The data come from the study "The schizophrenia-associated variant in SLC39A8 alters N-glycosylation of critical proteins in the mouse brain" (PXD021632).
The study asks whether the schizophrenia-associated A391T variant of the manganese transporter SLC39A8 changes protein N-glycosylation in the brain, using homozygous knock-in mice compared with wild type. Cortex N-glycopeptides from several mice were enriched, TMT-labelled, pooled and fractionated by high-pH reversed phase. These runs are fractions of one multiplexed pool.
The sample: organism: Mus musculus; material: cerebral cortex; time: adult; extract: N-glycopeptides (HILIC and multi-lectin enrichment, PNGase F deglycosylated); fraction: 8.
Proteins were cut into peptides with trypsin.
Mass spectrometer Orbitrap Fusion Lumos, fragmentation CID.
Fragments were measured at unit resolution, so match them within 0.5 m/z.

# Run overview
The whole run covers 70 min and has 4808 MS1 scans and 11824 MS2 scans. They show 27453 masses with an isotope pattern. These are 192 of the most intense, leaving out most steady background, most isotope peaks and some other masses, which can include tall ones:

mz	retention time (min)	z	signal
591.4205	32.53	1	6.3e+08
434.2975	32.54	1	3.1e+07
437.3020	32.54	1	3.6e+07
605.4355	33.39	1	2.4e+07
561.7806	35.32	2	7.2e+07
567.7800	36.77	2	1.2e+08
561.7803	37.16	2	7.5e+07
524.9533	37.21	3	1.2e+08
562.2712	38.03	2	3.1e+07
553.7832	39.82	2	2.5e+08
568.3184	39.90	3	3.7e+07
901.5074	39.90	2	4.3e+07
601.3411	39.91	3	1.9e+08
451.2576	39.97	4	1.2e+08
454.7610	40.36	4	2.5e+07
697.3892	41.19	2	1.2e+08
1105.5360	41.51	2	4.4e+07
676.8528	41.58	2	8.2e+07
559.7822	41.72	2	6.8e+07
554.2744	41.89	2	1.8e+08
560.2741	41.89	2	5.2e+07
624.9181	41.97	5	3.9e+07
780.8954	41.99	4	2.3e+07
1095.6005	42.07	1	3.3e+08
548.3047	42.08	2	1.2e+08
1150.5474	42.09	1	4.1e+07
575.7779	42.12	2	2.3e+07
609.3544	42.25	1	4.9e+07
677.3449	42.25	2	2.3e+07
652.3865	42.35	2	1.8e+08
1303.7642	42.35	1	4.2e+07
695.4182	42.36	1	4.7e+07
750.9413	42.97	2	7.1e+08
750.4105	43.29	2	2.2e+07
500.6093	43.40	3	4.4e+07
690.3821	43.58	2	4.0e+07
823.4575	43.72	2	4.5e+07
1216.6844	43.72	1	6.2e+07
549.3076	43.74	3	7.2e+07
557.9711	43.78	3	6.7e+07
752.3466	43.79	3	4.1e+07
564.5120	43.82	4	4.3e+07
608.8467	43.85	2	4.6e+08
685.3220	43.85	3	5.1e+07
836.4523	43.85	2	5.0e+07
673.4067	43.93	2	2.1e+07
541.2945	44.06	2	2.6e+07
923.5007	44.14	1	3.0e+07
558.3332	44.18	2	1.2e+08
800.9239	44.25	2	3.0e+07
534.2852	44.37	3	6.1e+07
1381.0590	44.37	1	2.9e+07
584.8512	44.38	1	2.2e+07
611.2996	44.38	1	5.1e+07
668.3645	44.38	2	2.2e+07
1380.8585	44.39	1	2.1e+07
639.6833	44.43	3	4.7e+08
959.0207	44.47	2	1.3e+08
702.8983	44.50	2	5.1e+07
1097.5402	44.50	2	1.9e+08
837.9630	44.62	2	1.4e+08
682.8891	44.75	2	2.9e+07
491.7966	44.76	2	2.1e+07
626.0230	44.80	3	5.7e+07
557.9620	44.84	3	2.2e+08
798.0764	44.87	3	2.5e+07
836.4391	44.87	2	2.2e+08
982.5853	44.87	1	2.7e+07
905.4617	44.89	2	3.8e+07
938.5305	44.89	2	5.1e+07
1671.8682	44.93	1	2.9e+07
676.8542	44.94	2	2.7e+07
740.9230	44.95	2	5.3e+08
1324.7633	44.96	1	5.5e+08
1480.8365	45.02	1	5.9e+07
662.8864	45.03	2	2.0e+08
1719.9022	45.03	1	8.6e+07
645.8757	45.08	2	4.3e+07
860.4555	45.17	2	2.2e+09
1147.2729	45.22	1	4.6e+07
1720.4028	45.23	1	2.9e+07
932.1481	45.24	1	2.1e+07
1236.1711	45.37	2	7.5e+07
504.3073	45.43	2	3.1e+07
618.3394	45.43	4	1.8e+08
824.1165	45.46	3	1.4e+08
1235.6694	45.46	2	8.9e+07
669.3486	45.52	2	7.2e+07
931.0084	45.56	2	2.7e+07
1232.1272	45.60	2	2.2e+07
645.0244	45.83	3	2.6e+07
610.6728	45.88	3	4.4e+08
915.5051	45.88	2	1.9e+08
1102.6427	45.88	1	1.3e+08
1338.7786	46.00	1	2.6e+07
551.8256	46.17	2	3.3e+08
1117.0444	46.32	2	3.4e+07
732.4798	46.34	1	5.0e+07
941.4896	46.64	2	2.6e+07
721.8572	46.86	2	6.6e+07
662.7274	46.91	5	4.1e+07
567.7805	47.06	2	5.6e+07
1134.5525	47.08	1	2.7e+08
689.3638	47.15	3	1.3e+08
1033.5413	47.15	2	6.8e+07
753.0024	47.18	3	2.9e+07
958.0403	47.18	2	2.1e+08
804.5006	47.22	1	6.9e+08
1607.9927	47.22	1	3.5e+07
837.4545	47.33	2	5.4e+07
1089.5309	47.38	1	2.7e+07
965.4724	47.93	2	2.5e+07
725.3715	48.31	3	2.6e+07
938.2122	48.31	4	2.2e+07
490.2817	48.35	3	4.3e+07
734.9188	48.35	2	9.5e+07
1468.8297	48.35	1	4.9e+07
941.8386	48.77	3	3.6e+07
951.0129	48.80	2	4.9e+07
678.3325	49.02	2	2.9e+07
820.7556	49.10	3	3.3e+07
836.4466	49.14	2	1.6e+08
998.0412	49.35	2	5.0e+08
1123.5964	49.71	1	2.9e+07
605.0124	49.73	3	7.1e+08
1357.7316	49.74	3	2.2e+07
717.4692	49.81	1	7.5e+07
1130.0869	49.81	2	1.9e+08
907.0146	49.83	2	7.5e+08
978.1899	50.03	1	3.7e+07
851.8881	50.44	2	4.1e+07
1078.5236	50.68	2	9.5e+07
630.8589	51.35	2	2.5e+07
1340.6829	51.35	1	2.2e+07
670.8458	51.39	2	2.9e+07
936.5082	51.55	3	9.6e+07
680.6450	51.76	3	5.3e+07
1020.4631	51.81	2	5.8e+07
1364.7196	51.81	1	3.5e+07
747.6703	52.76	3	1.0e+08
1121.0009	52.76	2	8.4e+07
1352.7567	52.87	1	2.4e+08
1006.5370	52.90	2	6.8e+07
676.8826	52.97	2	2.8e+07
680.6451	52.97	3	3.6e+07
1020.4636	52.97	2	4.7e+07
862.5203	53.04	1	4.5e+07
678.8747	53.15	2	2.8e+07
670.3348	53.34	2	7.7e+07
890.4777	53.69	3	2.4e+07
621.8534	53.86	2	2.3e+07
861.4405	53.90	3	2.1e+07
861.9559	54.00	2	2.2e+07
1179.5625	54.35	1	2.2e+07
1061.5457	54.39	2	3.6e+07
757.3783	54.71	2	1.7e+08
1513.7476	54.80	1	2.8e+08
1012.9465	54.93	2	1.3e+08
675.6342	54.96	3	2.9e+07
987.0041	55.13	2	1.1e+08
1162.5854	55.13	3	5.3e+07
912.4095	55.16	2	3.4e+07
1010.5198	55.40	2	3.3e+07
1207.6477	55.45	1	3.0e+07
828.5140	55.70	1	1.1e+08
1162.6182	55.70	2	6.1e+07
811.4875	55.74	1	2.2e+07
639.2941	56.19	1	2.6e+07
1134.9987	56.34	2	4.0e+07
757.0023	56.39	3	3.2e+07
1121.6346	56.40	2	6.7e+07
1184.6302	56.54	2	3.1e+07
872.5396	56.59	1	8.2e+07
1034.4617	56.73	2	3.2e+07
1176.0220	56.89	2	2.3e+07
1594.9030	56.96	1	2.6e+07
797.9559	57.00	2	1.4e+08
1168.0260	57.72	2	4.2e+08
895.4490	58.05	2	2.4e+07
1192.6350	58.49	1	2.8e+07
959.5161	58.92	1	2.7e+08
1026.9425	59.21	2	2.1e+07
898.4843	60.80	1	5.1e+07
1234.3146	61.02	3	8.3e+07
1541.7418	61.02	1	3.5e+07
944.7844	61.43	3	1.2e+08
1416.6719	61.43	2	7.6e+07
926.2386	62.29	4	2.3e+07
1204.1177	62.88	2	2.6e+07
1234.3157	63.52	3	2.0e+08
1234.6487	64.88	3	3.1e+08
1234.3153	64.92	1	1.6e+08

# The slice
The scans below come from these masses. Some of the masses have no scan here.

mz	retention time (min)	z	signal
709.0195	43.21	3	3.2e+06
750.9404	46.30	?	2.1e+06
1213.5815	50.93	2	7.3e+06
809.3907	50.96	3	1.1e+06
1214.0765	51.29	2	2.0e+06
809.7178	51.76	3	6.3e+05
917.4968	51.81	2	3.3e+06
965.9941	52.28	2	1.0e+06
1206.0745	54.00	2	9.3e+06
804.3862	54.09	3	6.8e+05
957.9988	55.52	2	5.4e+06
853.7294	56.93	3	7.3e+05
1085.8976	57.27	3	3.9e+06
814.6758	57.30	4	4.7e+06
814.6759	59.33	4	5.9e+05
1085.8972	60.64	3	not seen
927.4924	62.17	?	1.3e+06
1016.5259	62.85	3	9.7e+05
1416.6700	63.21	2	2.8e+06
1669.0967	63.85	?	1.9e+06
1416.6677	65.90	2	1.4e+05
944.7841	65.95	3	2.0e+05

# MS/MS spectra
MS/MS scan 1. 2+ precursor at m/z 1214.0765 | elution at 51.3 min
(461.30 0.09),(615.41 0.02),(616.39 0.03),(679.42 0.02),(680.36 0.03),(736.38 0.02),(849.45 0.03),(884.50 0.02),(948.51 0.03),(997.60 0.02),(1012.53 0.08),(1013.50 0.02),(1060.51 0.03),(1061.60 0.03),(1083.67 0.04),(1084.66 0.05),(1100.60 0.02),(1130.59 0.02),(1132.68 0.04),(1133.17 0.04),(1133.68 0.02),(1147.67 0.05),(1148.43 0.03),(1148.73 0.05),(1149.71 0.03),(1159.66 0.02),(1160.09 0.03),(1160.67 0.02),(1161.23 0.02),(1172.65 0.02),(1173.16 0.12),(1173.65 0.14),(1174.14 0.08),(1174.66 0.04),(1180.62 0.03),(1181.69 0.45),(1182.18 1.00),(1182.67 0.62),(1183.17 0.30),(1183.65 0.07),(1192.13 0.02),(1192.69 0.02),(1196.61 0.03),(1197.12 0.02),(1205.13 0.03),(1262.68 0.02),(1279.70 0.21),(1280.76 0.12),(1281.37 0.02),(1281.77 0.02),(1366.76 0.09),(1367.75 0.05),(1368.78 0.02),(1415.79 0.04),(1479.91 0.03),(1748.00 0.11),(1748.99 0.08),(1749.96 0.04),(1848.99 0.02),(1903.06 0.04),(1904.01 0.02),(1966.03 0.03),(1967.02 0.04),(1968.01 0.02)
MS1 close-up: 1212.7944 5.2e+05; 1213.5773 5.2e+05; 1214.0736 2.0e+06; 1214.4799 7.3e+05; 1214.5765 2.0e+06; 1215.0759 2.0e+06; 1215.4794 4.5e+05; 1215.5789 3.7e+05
Candidates:
1) (+229.16)-N(+0.98)SM(+15.99)TPGNLSPGIYLC(+57.02)N(+0.98)ATNR (prob. 0.75)
2) (+229.16)-NSM(+15.99)TPGN(+0.98)LSPGIYLC(+57.02)N(+0.98)ATNR (prob. 0.10)
3) (+229.16)-N(+0.98)SM(+15.99)TPGNLSPGIYLC(+57.02)NATN(+0.98)R (prob. 0.05)
The doubt is over which residue is modified.
Assignments for the leading candidate:
ion	m/z
y4	461.30
y6	736.38
y7	849.45
y8	1012.53
y10	1182.67
y11	1279.70
y12	1366.76
y13	1479.91
y16	1748.00
y17	1848.99
b4	680.36
b7	948.51
b8	1061.60
b12	1415.79
b16	1967.02
y11-NH3	1262.68
b9-H2O	1130.59
parent-H2O^2	1205.13
y8 isotope	1013.50
y11 isotope	1280.76
y12 isotope	1367.75
y16 isotope	1748.99
b16 isotope	1968.01

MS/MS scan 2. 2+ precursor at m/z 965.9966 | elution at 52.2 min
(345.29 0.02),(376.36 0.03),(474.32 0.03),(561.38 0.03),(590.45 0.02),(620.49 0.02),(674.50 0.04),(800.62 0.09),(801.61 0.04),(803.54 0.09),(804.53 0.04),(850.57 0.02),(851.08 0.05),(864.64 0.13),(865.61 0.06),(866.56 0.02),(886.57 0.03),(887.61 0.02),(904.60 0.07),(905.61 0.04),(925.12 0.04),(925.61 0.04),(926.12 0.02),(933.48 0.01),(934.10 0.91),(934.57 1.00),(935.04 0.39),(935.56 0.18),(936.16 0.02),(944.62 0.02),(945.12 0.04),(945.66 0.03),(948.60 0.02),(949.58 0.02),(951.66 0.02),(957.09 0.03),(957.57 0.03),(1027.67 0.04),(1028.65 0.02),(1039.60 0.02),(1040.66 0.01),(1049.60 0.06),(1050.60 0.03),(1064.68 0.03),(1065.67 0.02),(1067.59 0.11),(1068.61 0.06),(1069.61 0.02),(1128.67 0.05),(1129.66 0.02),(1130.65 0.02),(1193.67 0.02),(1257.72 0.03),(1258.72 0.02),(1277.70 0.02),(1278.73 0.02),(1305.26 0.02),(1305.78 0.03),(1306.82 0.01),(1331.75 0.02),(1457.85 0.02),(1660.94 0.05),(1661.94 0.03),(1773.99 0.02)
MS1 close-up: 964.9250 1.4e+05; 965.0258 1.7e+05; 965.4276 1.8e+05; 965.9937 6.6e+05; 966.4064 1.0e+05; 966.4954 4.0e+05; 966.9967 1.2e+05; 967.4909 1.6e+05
Candidates:
1) (+229.16)-N(+0.98)ESLETYPLM(+15.99)MK(+229.16) (prob. 0.55)
2) (+229.16)-N(+0.98)ESLETYPLMM(+15.99)K(+229.16) (prob. 0.40)
The doubt is over which residue is modified.
Assignments for the leading candidate:
ion	m/z
y1	376.36
y5	864.64
y6	1027.67
y7	1128.67
y8	1257.72
y10	1457.85
b1	345.29
b2	474.32
b3	561.38
b4	674.50
b5	803.54
b6	904.60
b7	1067.59
b9	1277.70
b6-H2O	886.57
b7-H2O	1049.60
parent-H2O^2	957.09
b5 isotope	804.53
y5 isotope	865.61
b6 isotope	905.61
y6 isotope	1028.65
b7 isotope	1068.61
y7 isotope	1129.66
y8 isotope	1258.72
b9 isotope	1278.73

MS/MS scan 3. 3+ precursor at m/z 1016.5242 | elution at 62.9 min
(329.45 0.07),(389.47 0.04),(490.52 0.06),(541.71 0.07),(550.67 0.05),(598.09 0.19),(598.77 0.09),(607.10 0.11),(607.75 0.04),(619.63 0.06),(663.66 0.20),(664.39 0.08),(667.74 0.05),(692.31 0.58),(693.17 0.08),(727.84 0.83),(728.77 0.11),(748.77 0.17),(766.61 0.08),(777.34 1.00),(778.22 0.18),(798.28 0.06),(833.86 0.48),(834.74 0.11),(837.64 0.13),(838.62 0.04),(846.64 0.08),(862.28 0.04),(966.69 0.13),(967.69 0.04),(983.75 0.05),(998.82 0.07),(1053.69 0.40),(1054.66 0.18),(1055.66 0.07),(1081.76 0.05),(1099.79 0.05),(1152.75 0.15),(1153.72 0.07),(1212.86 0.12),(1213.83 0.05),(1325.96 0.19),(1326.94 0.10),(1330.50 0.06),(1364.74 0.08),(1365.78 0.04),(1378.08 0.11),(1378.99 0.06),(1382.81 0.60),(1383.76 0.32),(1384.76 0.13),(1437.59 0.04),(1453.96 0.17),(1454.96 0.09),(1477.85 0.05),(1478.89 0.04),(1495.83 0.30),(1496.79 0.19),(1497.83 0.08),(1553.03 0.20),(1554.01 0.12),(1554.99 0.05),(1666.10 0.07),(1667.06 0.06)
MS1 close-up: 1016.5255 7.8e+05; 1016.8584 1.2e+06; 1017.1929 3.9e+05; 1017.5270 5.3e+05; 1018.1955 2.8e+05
Candidates: unknown

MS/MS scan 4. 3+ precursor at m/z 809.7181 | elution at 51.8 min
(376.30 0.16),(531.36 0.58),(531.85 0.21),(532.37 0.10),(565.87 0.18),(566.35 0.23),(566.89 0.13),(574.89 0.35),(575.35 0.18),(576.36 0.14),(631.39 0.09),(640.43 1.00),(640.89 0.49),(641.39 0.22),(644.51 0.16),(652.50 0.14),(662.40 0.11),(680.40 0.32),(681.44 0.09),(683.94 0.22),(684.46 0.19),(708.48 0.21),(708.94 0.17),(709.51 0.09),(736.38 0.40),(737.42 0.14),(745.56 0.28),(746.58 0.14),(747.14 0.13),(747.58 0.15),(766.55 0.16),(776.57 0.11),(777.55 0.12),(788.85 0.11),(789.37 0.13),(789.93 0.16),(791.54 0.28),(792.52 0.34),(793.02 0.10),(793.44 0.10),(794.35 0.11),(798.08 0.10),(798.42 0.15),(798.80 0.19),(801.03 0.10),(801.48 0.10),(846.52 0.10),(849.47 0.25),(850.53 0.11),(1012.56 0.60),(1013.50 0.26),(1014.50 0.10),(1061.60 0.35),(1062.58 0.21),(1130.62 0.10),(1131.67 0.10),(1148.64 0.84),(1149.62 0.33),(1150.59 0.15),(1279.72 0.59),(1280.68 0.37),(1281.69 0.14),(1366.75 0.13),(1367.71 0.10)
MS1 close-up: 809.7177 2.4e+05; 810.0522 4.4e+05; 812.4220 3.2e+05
Candidates:
1) (+229.16)-N(+0.98)SM(+15.99)TPGNLSPGIYLC(+57.02)NATN(+0.98)R (prob. 0.40)
2) (+229.16)-N(+0.98)SM(+15.99)TPGNLSPGIYLC(+57.02)N(+0.98)ATNR (prob. 0.35)
3) (+229.16)-NSM(+15.99)TPGN(+0.98)LSPGIYLC(+57.02)NATN(+0.98)R (prob. 0.05)
The doubt is over which residue is modified.
Assignments for the leading candidate:
ion	m/z
y5	576.36
y6	736.38
y7	849.47
y8	1012.56
y11	1279.72
y11^2	640.43
y12	1366.75
y12^2	683.94
b4	680.40
b5	777.55
b8	1061.60
b8^2	531.36
b9	1148.64
b9^2	574.89
b12^2	708.48
b13^2	789.93
b14^2	846.52
b4-H2O	662.40
b9-H2O	1130.62
b4 isotope	681.44
y6 isotope	737.42
y7 isotope	850.53
y8 isotope	1013.50
b8 isotope	1062.58
b9 isotope	1149.62
y11 isotope	1280.68
y12 isotope	1367.71

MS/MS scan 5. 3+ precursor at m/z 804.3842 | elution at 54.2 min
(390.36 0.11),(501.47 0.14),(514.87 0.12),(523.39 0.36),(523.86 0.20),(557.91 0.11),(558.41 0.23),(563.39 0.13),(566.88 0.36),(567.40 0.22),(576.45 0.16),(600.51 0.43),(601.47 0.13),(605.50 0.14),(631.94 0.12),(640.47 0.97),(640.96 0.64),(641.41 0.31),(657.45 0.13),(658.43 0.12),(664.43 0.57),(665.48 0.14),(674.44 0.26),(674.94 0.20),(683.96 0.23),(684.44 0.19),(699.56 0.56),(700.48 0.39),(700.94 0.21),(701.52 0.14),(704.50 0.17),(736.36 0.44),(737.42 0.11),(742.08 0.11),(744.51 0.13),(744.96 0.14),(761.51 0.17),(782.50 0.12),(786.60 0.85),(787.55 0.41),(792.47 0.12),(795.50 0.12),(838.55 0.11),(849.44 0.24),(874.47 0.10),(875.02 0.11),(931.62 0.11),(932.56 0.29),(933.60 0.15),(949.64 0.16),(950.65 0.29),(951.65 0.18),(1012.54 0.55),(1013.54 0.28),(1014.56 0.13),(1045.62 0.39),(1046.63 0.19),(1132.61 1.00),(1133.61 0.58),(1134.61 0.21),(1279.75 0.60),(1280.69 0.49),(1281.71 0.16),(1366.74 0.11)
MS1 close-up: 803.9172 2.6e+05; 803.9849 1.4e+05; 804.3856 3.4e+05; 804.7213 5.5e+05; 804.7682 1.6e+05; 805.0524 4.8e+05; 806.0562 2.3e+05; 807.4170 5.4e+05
Candidates:
1) (+229.16)-N(+0.98)SMTPGNLSPGIYLC(+57.02)N(+0.98)ATNR (prob. 0.55)
2) (+229.16)-N(+0.98)SMTPGNLSPGIYLC(+57.02)NATN(+0.98)R (prob. 0.35)
The doubt is over which residue is modified.
Assignments for the leading candidate:
ion	m/z
y3	390.36
y5	576.45
y6	736.36
y7	849.44
y8	1012.54
y11	1279.75
y11^2	640.47
y12	1366.74
y12^2	683.96
y16^2	874.47
b3	563.39
b4	664.43
b5	761.51
b7	932.56
b8	1045.62
b9	1132.61
b14^2	838.55
b4 isotope	665.48
y6 isotope	737.42
b7 isotope	933.60
y8 isotope	1013.54
b8 isotope	1046.63
b9 isotope	1133.61
y11 isotope	1280.69

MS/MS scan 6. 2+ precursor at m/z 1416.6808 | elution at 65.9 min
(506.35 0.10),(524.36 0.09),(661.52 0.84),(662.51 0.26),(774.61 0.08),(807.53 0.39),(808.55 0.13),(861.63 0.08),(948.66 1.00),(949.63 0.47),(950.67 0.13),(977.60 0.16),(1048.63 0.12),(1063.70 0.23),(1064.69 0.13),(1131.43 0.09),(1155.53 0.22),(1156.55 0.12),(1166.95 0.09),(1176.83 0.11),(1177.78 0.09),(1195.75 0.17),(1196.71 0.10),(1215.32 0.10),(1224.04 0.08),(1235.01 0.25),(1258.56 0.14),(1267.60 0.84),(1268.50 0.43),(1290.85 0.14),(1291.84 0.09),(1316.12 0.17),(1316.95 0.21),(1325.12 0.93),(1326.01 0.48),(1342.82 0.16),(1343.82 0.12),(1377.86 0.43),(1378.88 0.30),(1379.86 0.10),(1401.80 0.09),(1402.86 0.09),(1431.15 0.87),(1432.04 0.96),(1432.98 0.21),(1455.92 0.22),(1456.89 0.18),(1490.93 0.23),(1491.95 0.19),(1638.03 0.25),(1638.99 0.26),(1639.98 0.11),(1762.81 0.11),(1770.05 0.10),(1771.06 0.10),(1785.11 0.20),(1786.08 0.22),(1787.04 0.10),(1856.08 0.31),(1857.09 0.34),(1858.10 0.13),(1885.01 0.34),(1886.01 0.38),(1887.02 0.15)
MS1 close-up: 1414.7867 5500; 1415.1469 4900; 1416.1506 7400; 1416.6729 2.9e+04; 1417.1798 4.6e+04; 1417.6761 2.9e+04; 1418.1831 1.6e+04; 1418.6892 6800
Candidates:
1) SPDSHPADGIAFFISNIDSSIPSGSTGR (prob. 0.90)
Assignments:
ion	m/z
y7	661.52
y8	774.61
y9	861.63
y10	948.66
y11	1063.70
y12	1176.83
y13	1290.85
y14	1377.86
y15	1490.93
y16	1638.03
y17	1785.11
y18	1856.08
y23^2	1155.53
y24^2	1224.04
y25^2	1267.60
y26^2	1325.12
b5	524.36
b8	807.53
b10	977.60
b11	1048.63
b12	1195.75
b13	1342.82
b14	1455.92
b17	1770.05
b18	1885.01
b5-H2O	506.35
y7 isotope	662.51
b8 isotope	808.55
y10 isotope	949.63
y11 isotope	1064.69
b12 isotope	1196.71
y13 isotope	1291.84
b13 isotope	1343.82
y14 isotope	1378.88
b14 isotope	1456.89
y15 isotope	1491.95
y16 isotope	1638.99
b17 isotope	1771.06
y17 isotope	1786.08
y18 isotope	1857.09
b18 isotope	1886.01

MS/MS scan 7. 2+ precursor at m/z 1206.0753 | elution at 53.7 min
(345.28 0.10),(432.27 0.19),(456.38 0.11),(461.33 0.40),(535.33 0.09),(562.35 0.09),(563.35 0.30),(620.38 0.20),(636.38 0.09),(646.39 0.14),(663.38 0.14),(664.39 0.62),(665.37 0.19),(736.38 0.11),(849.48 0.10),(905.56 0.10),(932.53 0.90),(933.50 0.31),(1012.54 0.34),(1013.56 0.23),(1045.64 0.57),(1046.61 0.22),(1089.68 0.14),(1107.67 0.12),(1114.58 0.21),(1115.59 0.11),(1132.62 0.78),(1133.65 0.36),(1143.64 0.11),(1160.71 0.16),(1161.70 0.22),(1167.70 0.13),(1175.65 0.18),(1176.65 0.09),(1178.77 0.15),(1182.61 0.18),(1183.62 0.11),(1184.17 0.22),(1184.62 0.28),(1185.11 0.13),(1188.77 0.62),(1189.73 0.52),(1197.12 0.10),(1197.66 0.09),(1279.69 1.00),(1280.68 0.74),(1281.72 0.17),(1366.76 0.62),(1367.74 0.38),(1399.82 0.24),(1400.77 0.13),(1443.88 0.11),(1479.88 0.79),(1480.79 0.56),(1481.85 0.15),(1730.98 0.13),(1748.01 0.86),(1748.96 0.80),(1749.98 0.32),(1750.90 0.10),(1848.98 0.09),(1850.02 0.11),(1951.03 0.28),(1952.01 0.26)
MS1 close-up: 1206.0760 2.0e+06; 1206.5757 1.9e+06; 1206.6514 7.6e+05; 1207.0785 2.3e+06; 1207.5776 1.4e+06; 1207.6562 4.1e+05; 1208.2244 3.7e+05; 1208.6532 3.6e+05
Candidates:
1) (+229.16)-N(+0.98)SMTPGNLSPGIYLC(+57.02)N(+0.98)ATNR (prob. 0.85)
2) (+229.16)-NSMTPGN(+0.98)LSPGIYLC(+57.02)N(+0.98)ATNR (prob. 0.10)
The doubt is over which residue is modified.
Assignments for the leading candidate:
ion	m/z
y4	461.33
y6	736.38
y7	849.48
y8	1012.54
y10	1182.61
y11	1279.69
y12	1366.76
y13	1479.88
y16	1748.01
y17	1848.98
b1	345.28
b2	432.27
b3	563.35
b4	664.39
b7	932.53
b8	1045.64
b9	1132.62
b12	1399.82
b16	1951.03
y9-H2O	1107.67
y16-NH3	1730.98
b4-H2O	646.39
b9-H2O	1114.58
a3	535.33
a4	636.38
parent-H2O^2	1197.12
b4 isotope	665.37
b7 isotope	933.50
y8 isotope	1013.56
b8 isotope	1046.61
b9 isotope	1133.65
y10 isotope	1183.62
y11 isotope	1280.68
y12 isotope	1367.74
b12 isotope	1400.77
y13 isotope	1480.79
y16 isotope	1748.96
y17 isotope	1850.02
b16 isotope	1952.01

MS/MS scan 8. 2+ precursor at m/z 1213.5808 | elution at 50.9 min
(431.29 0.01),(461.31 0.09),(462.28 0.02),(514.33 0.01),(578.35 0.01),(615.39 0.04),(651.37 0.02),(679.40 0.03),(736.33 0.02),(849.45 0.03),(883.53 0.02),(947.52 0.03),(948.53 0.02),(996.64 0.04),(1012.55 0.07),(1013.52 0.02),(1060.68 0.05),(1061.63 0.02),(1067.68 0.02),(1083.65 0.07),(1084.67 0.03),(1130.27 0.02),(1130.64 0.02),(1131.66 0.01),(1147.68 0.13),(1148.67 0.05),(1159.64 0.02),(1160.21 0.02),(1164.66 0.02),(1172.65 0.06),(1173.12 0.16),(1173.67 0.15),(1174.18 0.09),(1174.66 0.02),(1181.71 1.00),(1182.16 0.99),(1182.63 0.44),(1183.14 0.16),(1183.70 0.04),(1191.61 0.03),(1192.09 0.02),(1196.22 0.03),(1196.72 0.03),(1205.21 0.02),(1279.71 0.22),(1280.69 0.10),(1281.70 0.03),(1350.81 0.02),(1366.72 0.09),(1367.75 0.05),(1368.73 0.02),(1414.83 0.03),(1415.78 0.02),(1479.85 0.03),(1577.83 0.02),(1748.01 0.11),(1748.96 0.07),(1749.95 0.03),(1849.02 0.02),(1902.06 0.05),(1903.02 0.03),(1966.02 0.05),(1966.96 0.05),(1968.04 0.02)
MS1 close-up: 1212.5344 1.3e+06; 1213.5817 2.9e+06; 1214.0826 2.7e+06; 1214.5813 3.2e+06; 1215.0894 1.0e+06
Compared with scan 7, this peptide measures about 15.01 Da heavier. Recurring here: scan 7's y7, y8, y10, y11, y12, y13, y16 and y17. Moved by the same mass: that scan's b3 to 578.35, b4 to 679.40, b7 to 947.52, b8 to 1060.68, b9 to 1147.68.
Candidates:
1) (+229.16)-NSM(+15.99)TPGNLSPGIYLC(+57.02)N(+0.98)ATNR (prob. 0.85)
2) (+229.16)-NSM(+15.99)TPGNLSPGIYLC(+57.02)NATN(+0.98)R (prob. 0.10)
The doubt is over which residue is modified.
Assignments for the leading candidate:
ion	m/z
y4	461.31
y6	736.33
y7	849.45
y8	1012.55
y10	1182.63
y11	1279.71
y12	1366.72
y13	1479.85
y16	1748.01
y17	1849.02
b2	431.29
b3	578.35
b4	679.40
b7	947.52
b8	1060.68
b9	1147.68
b12	1414.83
b13	1577.83
b16	1966.02
y10-H2O	1164.66
b9-NH3	1130.64
y4 isotope	462.28
b7 isotope	948.53
y8 isotope	1013.52
b8 isotope	1061.63
b9-NH3 isotope	1131.66
b9 isotope	1148.67
y11 isotope	1280.69
y12 isotope	1367.75
b12 isotope	1415.78
y16 isotope	1748.96
b16 isotope	1966.96

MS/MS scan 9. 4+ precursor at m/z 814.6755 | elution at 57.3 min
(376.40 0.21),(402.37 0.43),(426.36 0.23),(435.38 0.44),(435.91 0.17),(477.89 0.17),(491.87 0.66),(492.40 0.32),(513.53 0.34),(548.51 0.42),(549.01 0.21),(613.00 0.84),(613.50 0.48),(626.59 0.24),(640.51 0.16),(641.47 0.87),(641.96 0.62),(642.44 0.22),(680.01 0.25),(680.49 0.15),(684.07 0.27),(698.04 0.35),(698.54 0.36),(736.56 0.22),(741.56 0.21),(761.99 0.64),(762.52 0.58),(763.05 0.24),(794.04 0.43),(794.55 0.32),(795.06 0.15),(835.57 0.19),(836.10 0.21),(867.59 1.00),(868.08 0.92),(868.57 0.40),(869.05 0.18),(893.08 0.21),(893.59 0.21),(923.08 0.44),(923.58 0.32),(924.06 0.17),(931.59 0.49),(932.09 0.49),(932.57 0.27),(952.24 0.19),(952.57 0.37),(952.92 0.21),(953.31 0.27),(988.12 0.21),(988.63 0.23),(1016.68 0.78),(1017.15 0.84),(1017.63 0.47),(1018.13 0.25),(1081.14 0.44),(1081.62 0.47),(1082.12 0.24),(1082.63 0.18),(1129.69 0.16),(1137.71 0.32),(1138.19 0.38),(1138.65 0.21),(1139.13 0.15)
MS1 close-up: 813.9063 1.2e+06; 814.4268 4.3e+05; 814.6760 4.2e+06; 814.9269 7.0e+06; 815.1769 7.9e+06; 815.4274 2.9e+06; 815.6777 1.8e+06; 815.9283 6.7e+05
Candidates:
1) (+229.16)-GDTHTQILEGLQFN(+0.98)LTQTSEADIHK(+229.16) (prob. 0.95)
Assignments:
ion	m/z
y1	376.40
y2	513.53
y3	626.59
y8	1129.69
y10^2	680.01
y11^2	736.56
y12^2	794.04
y13^2	867.59
y14^2	931.59
y15^2	988.12
y16^2	1016.68
y17^2	1081.14
y18^2	1137.71
b2	402.37
b4	640.51
b6^2	435.38
b7^2	491.87
b8^2	548.51
b9^2	613.00
b10^2	641.47
b11^2	698.04
b12^2	761.99
b13^2	835.57
b14^2	893.08
y4 or b5	741.56

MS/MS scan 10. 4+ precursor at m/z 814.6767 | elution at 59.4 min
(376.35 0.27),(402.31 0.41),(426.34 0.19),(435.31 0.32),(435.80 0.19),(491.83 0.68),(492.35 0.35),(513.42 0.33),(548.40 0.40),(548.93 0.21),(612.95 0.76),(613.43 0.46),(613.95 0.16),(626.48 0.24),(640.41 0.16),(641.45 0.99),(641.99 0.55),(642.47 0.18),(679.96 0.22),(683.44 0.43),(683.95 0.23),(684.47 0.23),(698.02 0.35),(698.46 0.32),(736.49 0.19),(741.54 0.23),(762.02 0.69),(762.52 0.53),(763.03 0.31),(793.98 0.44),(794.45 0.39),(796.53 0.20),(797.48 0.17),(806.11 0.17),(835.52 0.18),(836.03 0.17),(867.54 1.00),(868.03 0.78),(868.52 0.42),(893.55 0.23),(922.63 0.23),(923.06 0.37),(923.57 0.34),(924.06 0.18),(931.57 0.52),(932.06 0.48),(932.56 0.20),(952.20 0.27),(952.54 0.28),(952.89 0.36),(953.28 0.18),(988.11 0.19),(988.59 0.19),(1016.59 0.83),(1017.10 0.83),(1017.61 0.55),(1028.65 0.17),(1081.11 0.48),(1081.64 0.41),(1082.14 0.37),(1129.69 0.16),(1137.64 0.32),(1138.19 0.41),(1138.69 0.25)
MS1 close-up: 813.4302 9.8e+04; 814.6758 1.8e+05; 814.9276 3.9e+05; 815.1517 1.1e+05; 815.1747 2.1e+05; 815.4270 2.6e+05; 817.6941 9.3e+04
The same precursor as scan 9, but 2 min later. Recurring here: that scan's y11^2, y12^2, y13^2, y14^2, y15^2, y16^2, y17^2 and y18^2.
Candidates:
1) (+229.16)-GDTHTQILEGLQFN(+0.98)LTQTSEADIHK(+229.16) (prob. 0.90)
Assignments:
ion	m/z
y1	376.35
y2	513.42
y3	626.48
y4	741.54
y7	1028.65
y8	1129.69
y10^2	679.96
y11^2	736.49
y12^2	793.98
y13^2	867.54
y14^2	931.57
y15^2	988.11
y16^2	1016.59
y17^2	1081.11
y18^2	1137.64
y19^3	796.53
y23^3	952.54
b2	402.31
b4	640.41
b6^2	435.31
b7^2	491.83
b8^2	548.40
b9^2	612.95
b10^2	641.45
b11^2	698.02
b12^2	762.02
b13^2	835.52
y14-H2O^2	922.63

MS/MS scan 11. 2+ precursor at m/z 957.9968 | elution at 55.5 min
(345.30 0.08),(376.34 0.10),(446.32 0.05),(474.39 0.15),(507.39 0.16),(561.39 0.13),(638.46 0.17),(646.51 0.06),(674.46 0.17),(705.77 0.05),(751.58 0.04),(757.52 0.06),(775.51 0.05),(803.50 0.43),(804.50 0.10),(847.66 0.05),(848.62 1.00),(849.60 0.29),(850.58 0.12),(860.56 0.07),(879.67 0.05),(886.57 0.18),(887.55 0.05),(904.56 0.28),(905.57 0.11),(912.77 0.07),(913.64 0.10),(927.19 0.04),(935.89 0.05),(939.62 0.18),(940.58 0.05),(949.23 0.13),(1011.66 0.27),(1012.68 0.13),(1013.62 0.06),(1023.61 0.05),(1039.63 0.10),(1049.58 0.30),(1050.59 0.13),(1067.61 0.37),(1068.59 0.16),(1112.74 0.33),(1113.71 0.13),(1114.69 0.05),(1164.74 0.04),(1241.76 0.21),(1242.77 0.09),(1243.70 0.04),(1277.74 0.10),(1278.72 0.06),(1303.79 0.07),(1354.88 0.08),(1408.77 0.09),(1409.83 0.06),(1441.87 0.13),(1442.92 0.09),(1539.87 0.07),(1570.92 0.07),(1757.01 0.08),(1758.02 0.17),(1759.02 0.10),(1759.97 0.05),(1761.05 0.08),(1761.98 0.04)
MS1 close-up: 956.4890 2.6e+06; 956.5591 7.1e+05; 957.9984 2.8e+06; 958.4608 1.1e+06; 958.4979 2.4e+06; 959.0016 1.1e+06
Candidates:
1) (+229.16)-N(+0.98)ESLETYPLMMK(+229.16) (prob. 0.99)
Assignments:
ion	m/z
y1	376.34
y2	507.39
y3	638.46
y4	751.58
y5	848.62
y6	1011.66
y7	1112.74
y8	1241.76
y9	1354.88
y10	1441.87
y11	1570.92
b1	345.30
b2	474.39
b3	561.39
b4	674.46
b5	803.50
b6	904.56
b7	1067.61
b8	1164.74
b9	1277.74
b10	1408.77
b11	1539.87
b6-H2O	886.57
b7-H2O	1049.58
a2	446.32
a4	646.51
a5	775.51
a7	1039.63
parent-H2O^2	949.23
b5 isotope	804.50
y5 isotope	849.60
b6 isotope	905.57
y6 isotope	1012.68
b7 isotope	1068.59
y7 isotope	1113.71
y8 isotope	1242.77
b9 isotope	1278.72
b10 isotope	1409.83
y10 isotope	1442.92

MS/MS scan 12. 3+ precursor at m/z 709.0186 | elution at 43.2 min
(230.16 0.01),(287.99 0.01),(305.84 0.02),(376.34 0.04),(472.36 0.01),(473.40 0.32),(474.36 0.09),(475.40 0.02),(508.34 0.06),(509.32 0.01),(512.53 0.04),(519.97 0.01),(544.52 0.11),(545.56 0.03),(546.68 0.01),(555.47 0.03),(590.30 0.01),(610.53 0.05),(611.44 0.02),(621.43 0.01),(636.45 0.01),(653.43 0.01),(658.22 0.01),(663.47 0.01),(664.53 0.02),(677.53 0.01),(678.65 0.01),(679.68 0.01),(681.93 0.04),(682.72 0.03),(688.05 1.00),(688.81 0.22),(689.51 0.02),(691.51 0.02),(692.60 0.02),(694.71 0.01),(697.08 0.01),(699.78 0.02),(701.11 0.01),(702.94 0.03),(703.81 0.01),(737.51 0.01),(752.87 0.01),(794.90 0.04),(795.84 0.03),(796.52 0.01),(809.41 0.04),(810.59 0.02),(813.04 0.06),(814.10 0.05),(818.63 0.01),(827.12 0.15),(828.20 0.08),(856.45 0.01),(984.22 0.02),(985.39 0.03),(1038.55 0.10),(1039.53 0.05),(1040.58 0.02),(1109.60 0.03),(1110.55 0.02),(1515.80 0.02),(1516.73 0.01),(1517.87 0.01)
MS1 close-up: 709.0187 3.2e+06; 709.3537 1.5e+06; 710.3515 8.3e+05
Candidates:
1) (+229.16)-YN(+0.98)LSNTN(+0.98)AC(+57.02)M(+15.99)VHPK(+229.16) (prob. 0.80)
2) (+229.16)-YN(+0.98)LSN(+0.98)TNAC(+57.02)M(+15.99)VHPK(+229.16) (prob. 0.20)
The doubt is over which residue is modified.
Assignments for the leading candidate:
ion	m/z
y1	376.34
y2	473.40
y3	610.53
y3^2	305.84
y7^2	544.52
y12^2	809.41
b2	508.34
b7	1038.55
b8	1109.60
b8^2	555.47
b12^2	827.12
y2 isotope	474.36
b2 isotope	509.32
y3 isotope	611.44
b7 isotope	1039.53
b8 isotope	1110.55

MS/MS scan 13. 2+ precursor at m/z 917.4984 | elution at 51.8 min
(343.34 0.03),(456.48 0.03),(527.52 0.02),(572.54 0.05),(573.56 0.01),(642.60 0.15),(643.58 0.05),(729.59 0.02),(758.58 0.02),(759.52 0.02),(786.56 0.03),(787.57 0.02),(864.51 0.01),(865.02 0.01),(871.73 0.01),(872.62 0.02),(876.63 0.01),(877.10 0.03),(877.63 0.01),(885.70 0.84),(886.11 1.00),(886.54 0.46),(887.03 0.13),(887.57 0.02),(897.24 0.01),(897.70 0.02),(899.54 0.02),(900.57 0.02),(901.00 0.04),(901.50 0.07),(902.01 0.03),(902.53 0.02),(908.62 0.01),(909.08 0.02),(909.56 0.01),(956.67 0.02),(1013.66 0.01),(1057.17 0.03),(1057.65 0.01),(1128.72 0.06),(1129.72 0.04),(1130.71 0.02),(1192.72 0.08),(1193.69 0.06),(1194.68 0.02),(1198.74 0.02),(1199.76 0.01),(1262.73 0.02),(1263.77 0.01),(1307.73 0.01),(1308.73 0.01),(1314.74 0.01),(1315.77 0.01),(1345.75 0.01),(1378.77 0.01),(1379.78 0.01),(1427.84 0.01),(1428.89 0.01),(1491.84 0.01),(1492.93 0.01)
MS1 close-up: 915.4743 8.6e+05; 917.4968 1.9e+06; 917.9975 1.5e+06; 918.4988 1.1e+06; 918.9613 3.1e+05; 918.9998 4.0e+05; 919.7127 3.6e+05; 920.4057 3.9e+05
Candidates:
1) (+229.16)-LLAN(+0.98)SSM(+15.99)LGEGQVLR (prob. 0.80)
Assignments:
ion	m/z
y5	572.54
y7	758.58
y11	1192.72
b1	343.34
b2	456.48
b4	642.60
b10	1262.73
y5 isotope	573.56
b4 isotope	643.58
y11 isotope	1193.69
b10 isotope	1263.77

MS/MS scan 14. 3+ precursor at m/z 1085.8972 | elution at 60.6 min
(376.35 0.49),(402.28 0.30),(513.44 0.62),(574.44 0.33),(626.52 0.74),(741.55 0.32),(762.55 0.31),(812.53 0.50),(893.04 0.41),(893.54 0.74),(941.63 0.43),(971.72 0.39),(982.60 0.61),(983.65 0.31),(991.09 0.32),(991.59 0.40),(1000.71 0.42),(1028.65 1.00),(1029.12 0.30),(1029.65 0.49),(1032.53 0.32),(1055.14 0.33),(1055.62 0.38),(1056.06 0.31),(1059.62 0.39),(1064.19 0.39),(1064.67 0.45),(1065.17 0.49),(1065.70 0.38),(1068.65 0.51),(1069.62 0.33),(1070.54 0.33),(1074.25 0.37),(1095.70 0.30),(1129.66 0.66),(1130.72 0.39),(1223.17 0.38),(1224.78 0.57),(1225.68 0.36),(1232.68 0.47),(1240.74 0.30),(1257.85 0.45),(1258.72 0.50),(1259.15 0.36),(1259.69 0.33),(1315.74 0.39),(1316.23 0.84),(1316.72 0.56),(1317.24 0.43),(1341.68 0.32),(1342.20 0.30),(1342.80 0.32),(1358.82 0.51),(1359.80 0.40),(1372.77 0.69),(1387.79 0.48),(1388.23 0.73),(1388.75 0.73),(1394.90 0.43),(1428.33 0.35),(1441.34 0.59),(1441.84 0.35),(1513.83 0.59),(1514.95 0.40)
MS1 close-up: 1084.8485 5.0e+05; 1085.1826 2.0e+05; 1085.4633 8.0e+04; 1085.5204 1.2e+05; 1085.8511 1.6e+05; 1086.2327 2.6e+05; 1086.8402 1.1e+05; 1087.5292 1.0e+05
Candidates:
1) (+229.16)-GDTHTQILEGLQFN(+0.98)LTQTSEADIHK(+229.16) (prob. 0.30)
2) (+229.16)-GDTHTQILEGLQ(+0.98)FNLTQTSEADIHK(+229.16) (prob. 0.25)
3) (+229.16)-GDTHTQ(+0.98)ILEGLQFNLTQTSEADIHK(+229.16) (prob. 0.15)
4) (+229.16)-GDTHTQILEGLQFNLTQ(+0.98)TSEADIHK(+229.16) (prob. 0.05)
The doubt is over which residue is modified.
Assignments for the leading candidate:
ion	m/z
y1	376.35
y2	513.44
y3	626.52
y4	741.55
y5	812.53
y6	941.63
y7	1028.65
y8	1129.66
y9	1257.85
y10	1358.82
b2	402.28
b7	982.60
b8	1095.70
b9	1224.78
b11	1394.90
b14^2	893.04
b17^2	1064.19
b22^2	1315.74
b7 isotope	983.65
y8 isotope	1130.72
b9 isotope	1225.68
y10 isotope	1359.80

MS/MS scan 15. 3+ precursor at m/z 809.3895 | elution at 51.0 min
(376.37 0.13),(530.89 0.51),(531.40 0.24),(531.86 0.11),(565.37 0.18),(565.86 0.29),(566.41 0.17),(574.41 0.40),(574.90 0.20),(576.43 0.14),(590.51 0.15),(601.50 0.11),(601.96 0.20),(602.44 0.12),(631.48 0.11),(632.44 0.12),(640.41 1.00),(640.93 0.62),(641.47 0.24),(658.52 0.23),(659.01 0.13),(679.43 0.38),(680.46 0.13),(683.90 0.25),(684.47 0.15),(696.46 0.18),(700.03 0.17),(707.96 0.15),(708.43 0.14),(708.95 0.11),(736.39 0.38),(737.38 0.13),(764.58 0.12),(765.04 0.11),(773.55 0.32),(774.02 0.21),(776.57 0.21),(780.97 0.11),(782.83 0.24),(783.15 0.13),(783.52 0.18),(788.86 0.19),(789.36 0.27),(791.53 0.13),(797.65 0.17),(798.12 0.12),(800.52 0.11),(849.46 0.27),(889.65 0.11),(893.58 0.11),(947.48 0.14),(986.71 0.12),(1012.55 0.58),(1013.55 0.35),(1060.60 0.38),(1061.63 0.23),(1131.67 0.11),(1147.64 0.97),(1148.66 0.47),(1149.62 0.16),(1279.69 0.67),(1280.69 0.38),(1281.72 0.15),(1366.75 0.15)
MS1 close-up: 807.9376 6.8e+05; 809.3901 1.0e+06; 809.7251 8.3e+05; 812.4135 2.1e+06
Same neutral mass as scan 8, in a different charge state and at about the same time. A modification may sit on another residue here, which would move the fragments between the two sites. Recurring here: scan 8's b7, b8, b9, y6, y7, y8, y11 and y12.
Candidates:
1) (+229.16)-NSM(+15.99)TPGNLSPGIYLC(+57.02)NATN(+0.98)R (prob. 0.50)
2) (+229.16)-NSM(+15.99)TPGNLSPGIYLC(+57.02)N(+0.98)ATNR (prob. 0.45)
The doubt is over which residue is modified.
Assignments for the leading candidate:
ion	m/z
y5	576.43
y6	736.39
y7	849.46
y8	1012.55
y11	1279.69
y11^2	640.41
y12	1366.75
y12^2	683.90
y14^2	797.65
b4	679.43
b5	776.57
b7	947.48
b8	1060.60
b8^2	530.89
b9	1147.64
b9^2	574.41
b12^2	707.96
b4 isotope	680.46
y6 isotope	737.38
y8 isotope	1013.55
b8 isotope	1061.63
b9 isotope	1148.66
y11 isotope	1280.69

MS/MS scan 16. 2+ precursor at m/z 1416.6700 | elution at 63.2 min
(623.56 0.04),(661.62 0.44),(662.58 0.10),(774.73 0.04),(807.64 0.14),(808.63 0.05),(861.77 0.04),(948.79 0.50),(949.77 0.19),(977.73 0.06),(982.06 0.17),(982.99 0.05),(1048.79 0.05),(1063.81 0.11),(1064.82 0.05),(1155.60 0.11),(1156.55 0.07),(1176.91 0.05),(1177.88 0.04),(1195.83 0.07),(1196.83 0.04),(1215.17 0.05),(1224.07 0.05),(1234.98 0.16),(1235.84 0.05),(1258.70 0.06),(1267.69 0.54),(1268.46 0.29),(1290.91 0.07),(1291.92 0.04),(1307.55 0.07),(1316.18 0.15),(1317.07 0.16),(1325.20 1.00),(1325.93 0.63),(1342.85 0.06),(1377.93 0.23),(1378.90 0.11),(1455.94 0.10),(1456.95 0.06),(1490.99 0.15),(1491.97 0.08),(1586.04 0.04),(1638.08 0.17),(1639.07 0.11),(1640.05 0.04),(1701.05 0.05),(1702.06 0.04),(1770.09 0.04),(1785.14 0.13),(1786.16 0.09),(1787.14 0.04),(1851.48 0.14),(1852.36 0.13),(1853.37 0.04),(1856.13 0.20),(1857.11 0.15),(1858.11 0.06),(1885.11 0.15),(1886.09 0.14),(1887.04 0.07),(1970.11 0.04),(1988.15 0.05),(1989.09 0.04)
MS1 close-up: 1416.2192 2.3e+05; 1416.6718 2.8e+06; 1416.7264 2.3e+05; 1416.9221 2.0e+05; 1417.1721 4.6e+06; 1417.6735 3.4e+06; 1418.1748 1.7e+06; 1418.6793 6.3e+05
Same precursor as scan 6, but 3 min earlier. Shared peaks include that scan's y12, y13, y14, y15, y16, y17, y18 and y24^2.
Candidates:
1) SPDSHPADGIAFFISNIDSSIPSGSTGR (prob. 0.99)
Assignments:
ion	m/z
y7	661.62
y8	774.73
y9	861.77
y10	948.79
y11	1063.81
y12	1176.91
y13	1290.91
y14	1377.93
y15	1490.99
y16	1638.08
y17	1785.14
y18	1856.13
y24^2	1224.07
b8	807.64
b10	977.73
b11	1048.79
b12	1195.83
b13	1342.85
b14	1455.94
b17	1770.09
b18	1885.11
y7 isotope	662.58
b8 isotope	808.63
y10 isotope	949.77
y11 isotope	1064.82
b12 isotope	1196.83
y13 isotope	1291.92
y14 isotope	1378.90
b14 isotope	1456.95
y15 isotope	1491.97
y16 isotope	1639.07
y17 isotope	1786.16
y18 isotope	1857.11
b18 isotope	1886.09

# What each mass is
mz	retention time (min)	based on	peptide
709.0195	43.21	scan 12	(+229.16)-YN(+0.98)LSNTN(+0.98)AC(+57.02)M(+15.99)VHPK(+229.16) (site uncertain)
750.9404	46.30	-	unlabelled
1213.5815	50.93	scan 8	(+229.16)-NSM(+15.99)TPGNLSPGIYLC(+57.02)N(+0.98)ATNR (site uncertain)
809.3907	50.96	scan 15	(+229.16)-NSM(+15.99)TPGNLSPGIYLC(+57.02)NATN(+0.98)R (site uncertain)
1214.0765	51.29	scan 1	(+229.16)-N(+0.98)SM(+15.99)TPGNLSPGIYLC(+57.02)N(+0.98)ATNR (site uncertain)
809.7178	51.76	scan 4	(+229.16)-N(+0.98)SM(+15.99)TPGNLSPGIYLC(+57.02)NATN(+0.98)R (site uncertain)
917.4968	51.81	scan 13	(+229.16)-LLAN(+0.98)SSM(+15.99)LGEGQVLR (uncertain)
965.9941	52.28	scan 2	(+229.16)-N(+0.98)ESLETYPLM(+15.99)MK(+229.16) (site uncertain)
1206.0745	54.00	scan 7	(+229.16)-N(+0.98)SMTPGNLSPGIYLC(+57.02)N(+0.98)ATNR (site uncertain)
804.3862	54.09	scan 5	(+229.16)-N(+0.98)SMTPGNLSPGIYLC(+57.02)N(+0.98)ATNR (site uncertain)
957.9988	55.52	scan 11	(+229.16)-N(+0.98)ESLETYPLMMK(+229.16)
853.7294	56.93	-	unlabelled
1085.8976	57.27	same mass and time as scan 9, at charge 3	(+229.16)-GDTHTQILEGLQFN(+0.98)LTQTSEADIHK(+229.16)
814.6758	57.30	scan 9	(+229.16)-GDTHTQILEGLQFN(+0.98)LTQTSEADIHK(+229.16)
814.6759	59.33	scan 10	(+229.16)-GDTHTQILEGLQFN(+0.98)LTQTSEADIHK(+229.16)
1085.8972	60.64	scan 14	(+229.16)-GDTHTQILEGLQFN(+0.98)LTQTSEADIHK(+229.16) (only a guess)
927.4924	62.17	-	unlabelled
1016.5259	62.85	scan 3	unlabelled
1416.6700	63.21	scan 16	SPDSHPADGIAFFISNIDSSIPSGSTGR
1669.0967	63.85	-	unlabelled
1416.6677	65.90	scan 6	SPDSHPADGIAFFISNIDSSIPSGSTGR
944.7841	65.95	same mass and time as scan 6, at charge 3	SPDSHPADGIAFFISNIDSSIPSGSTGR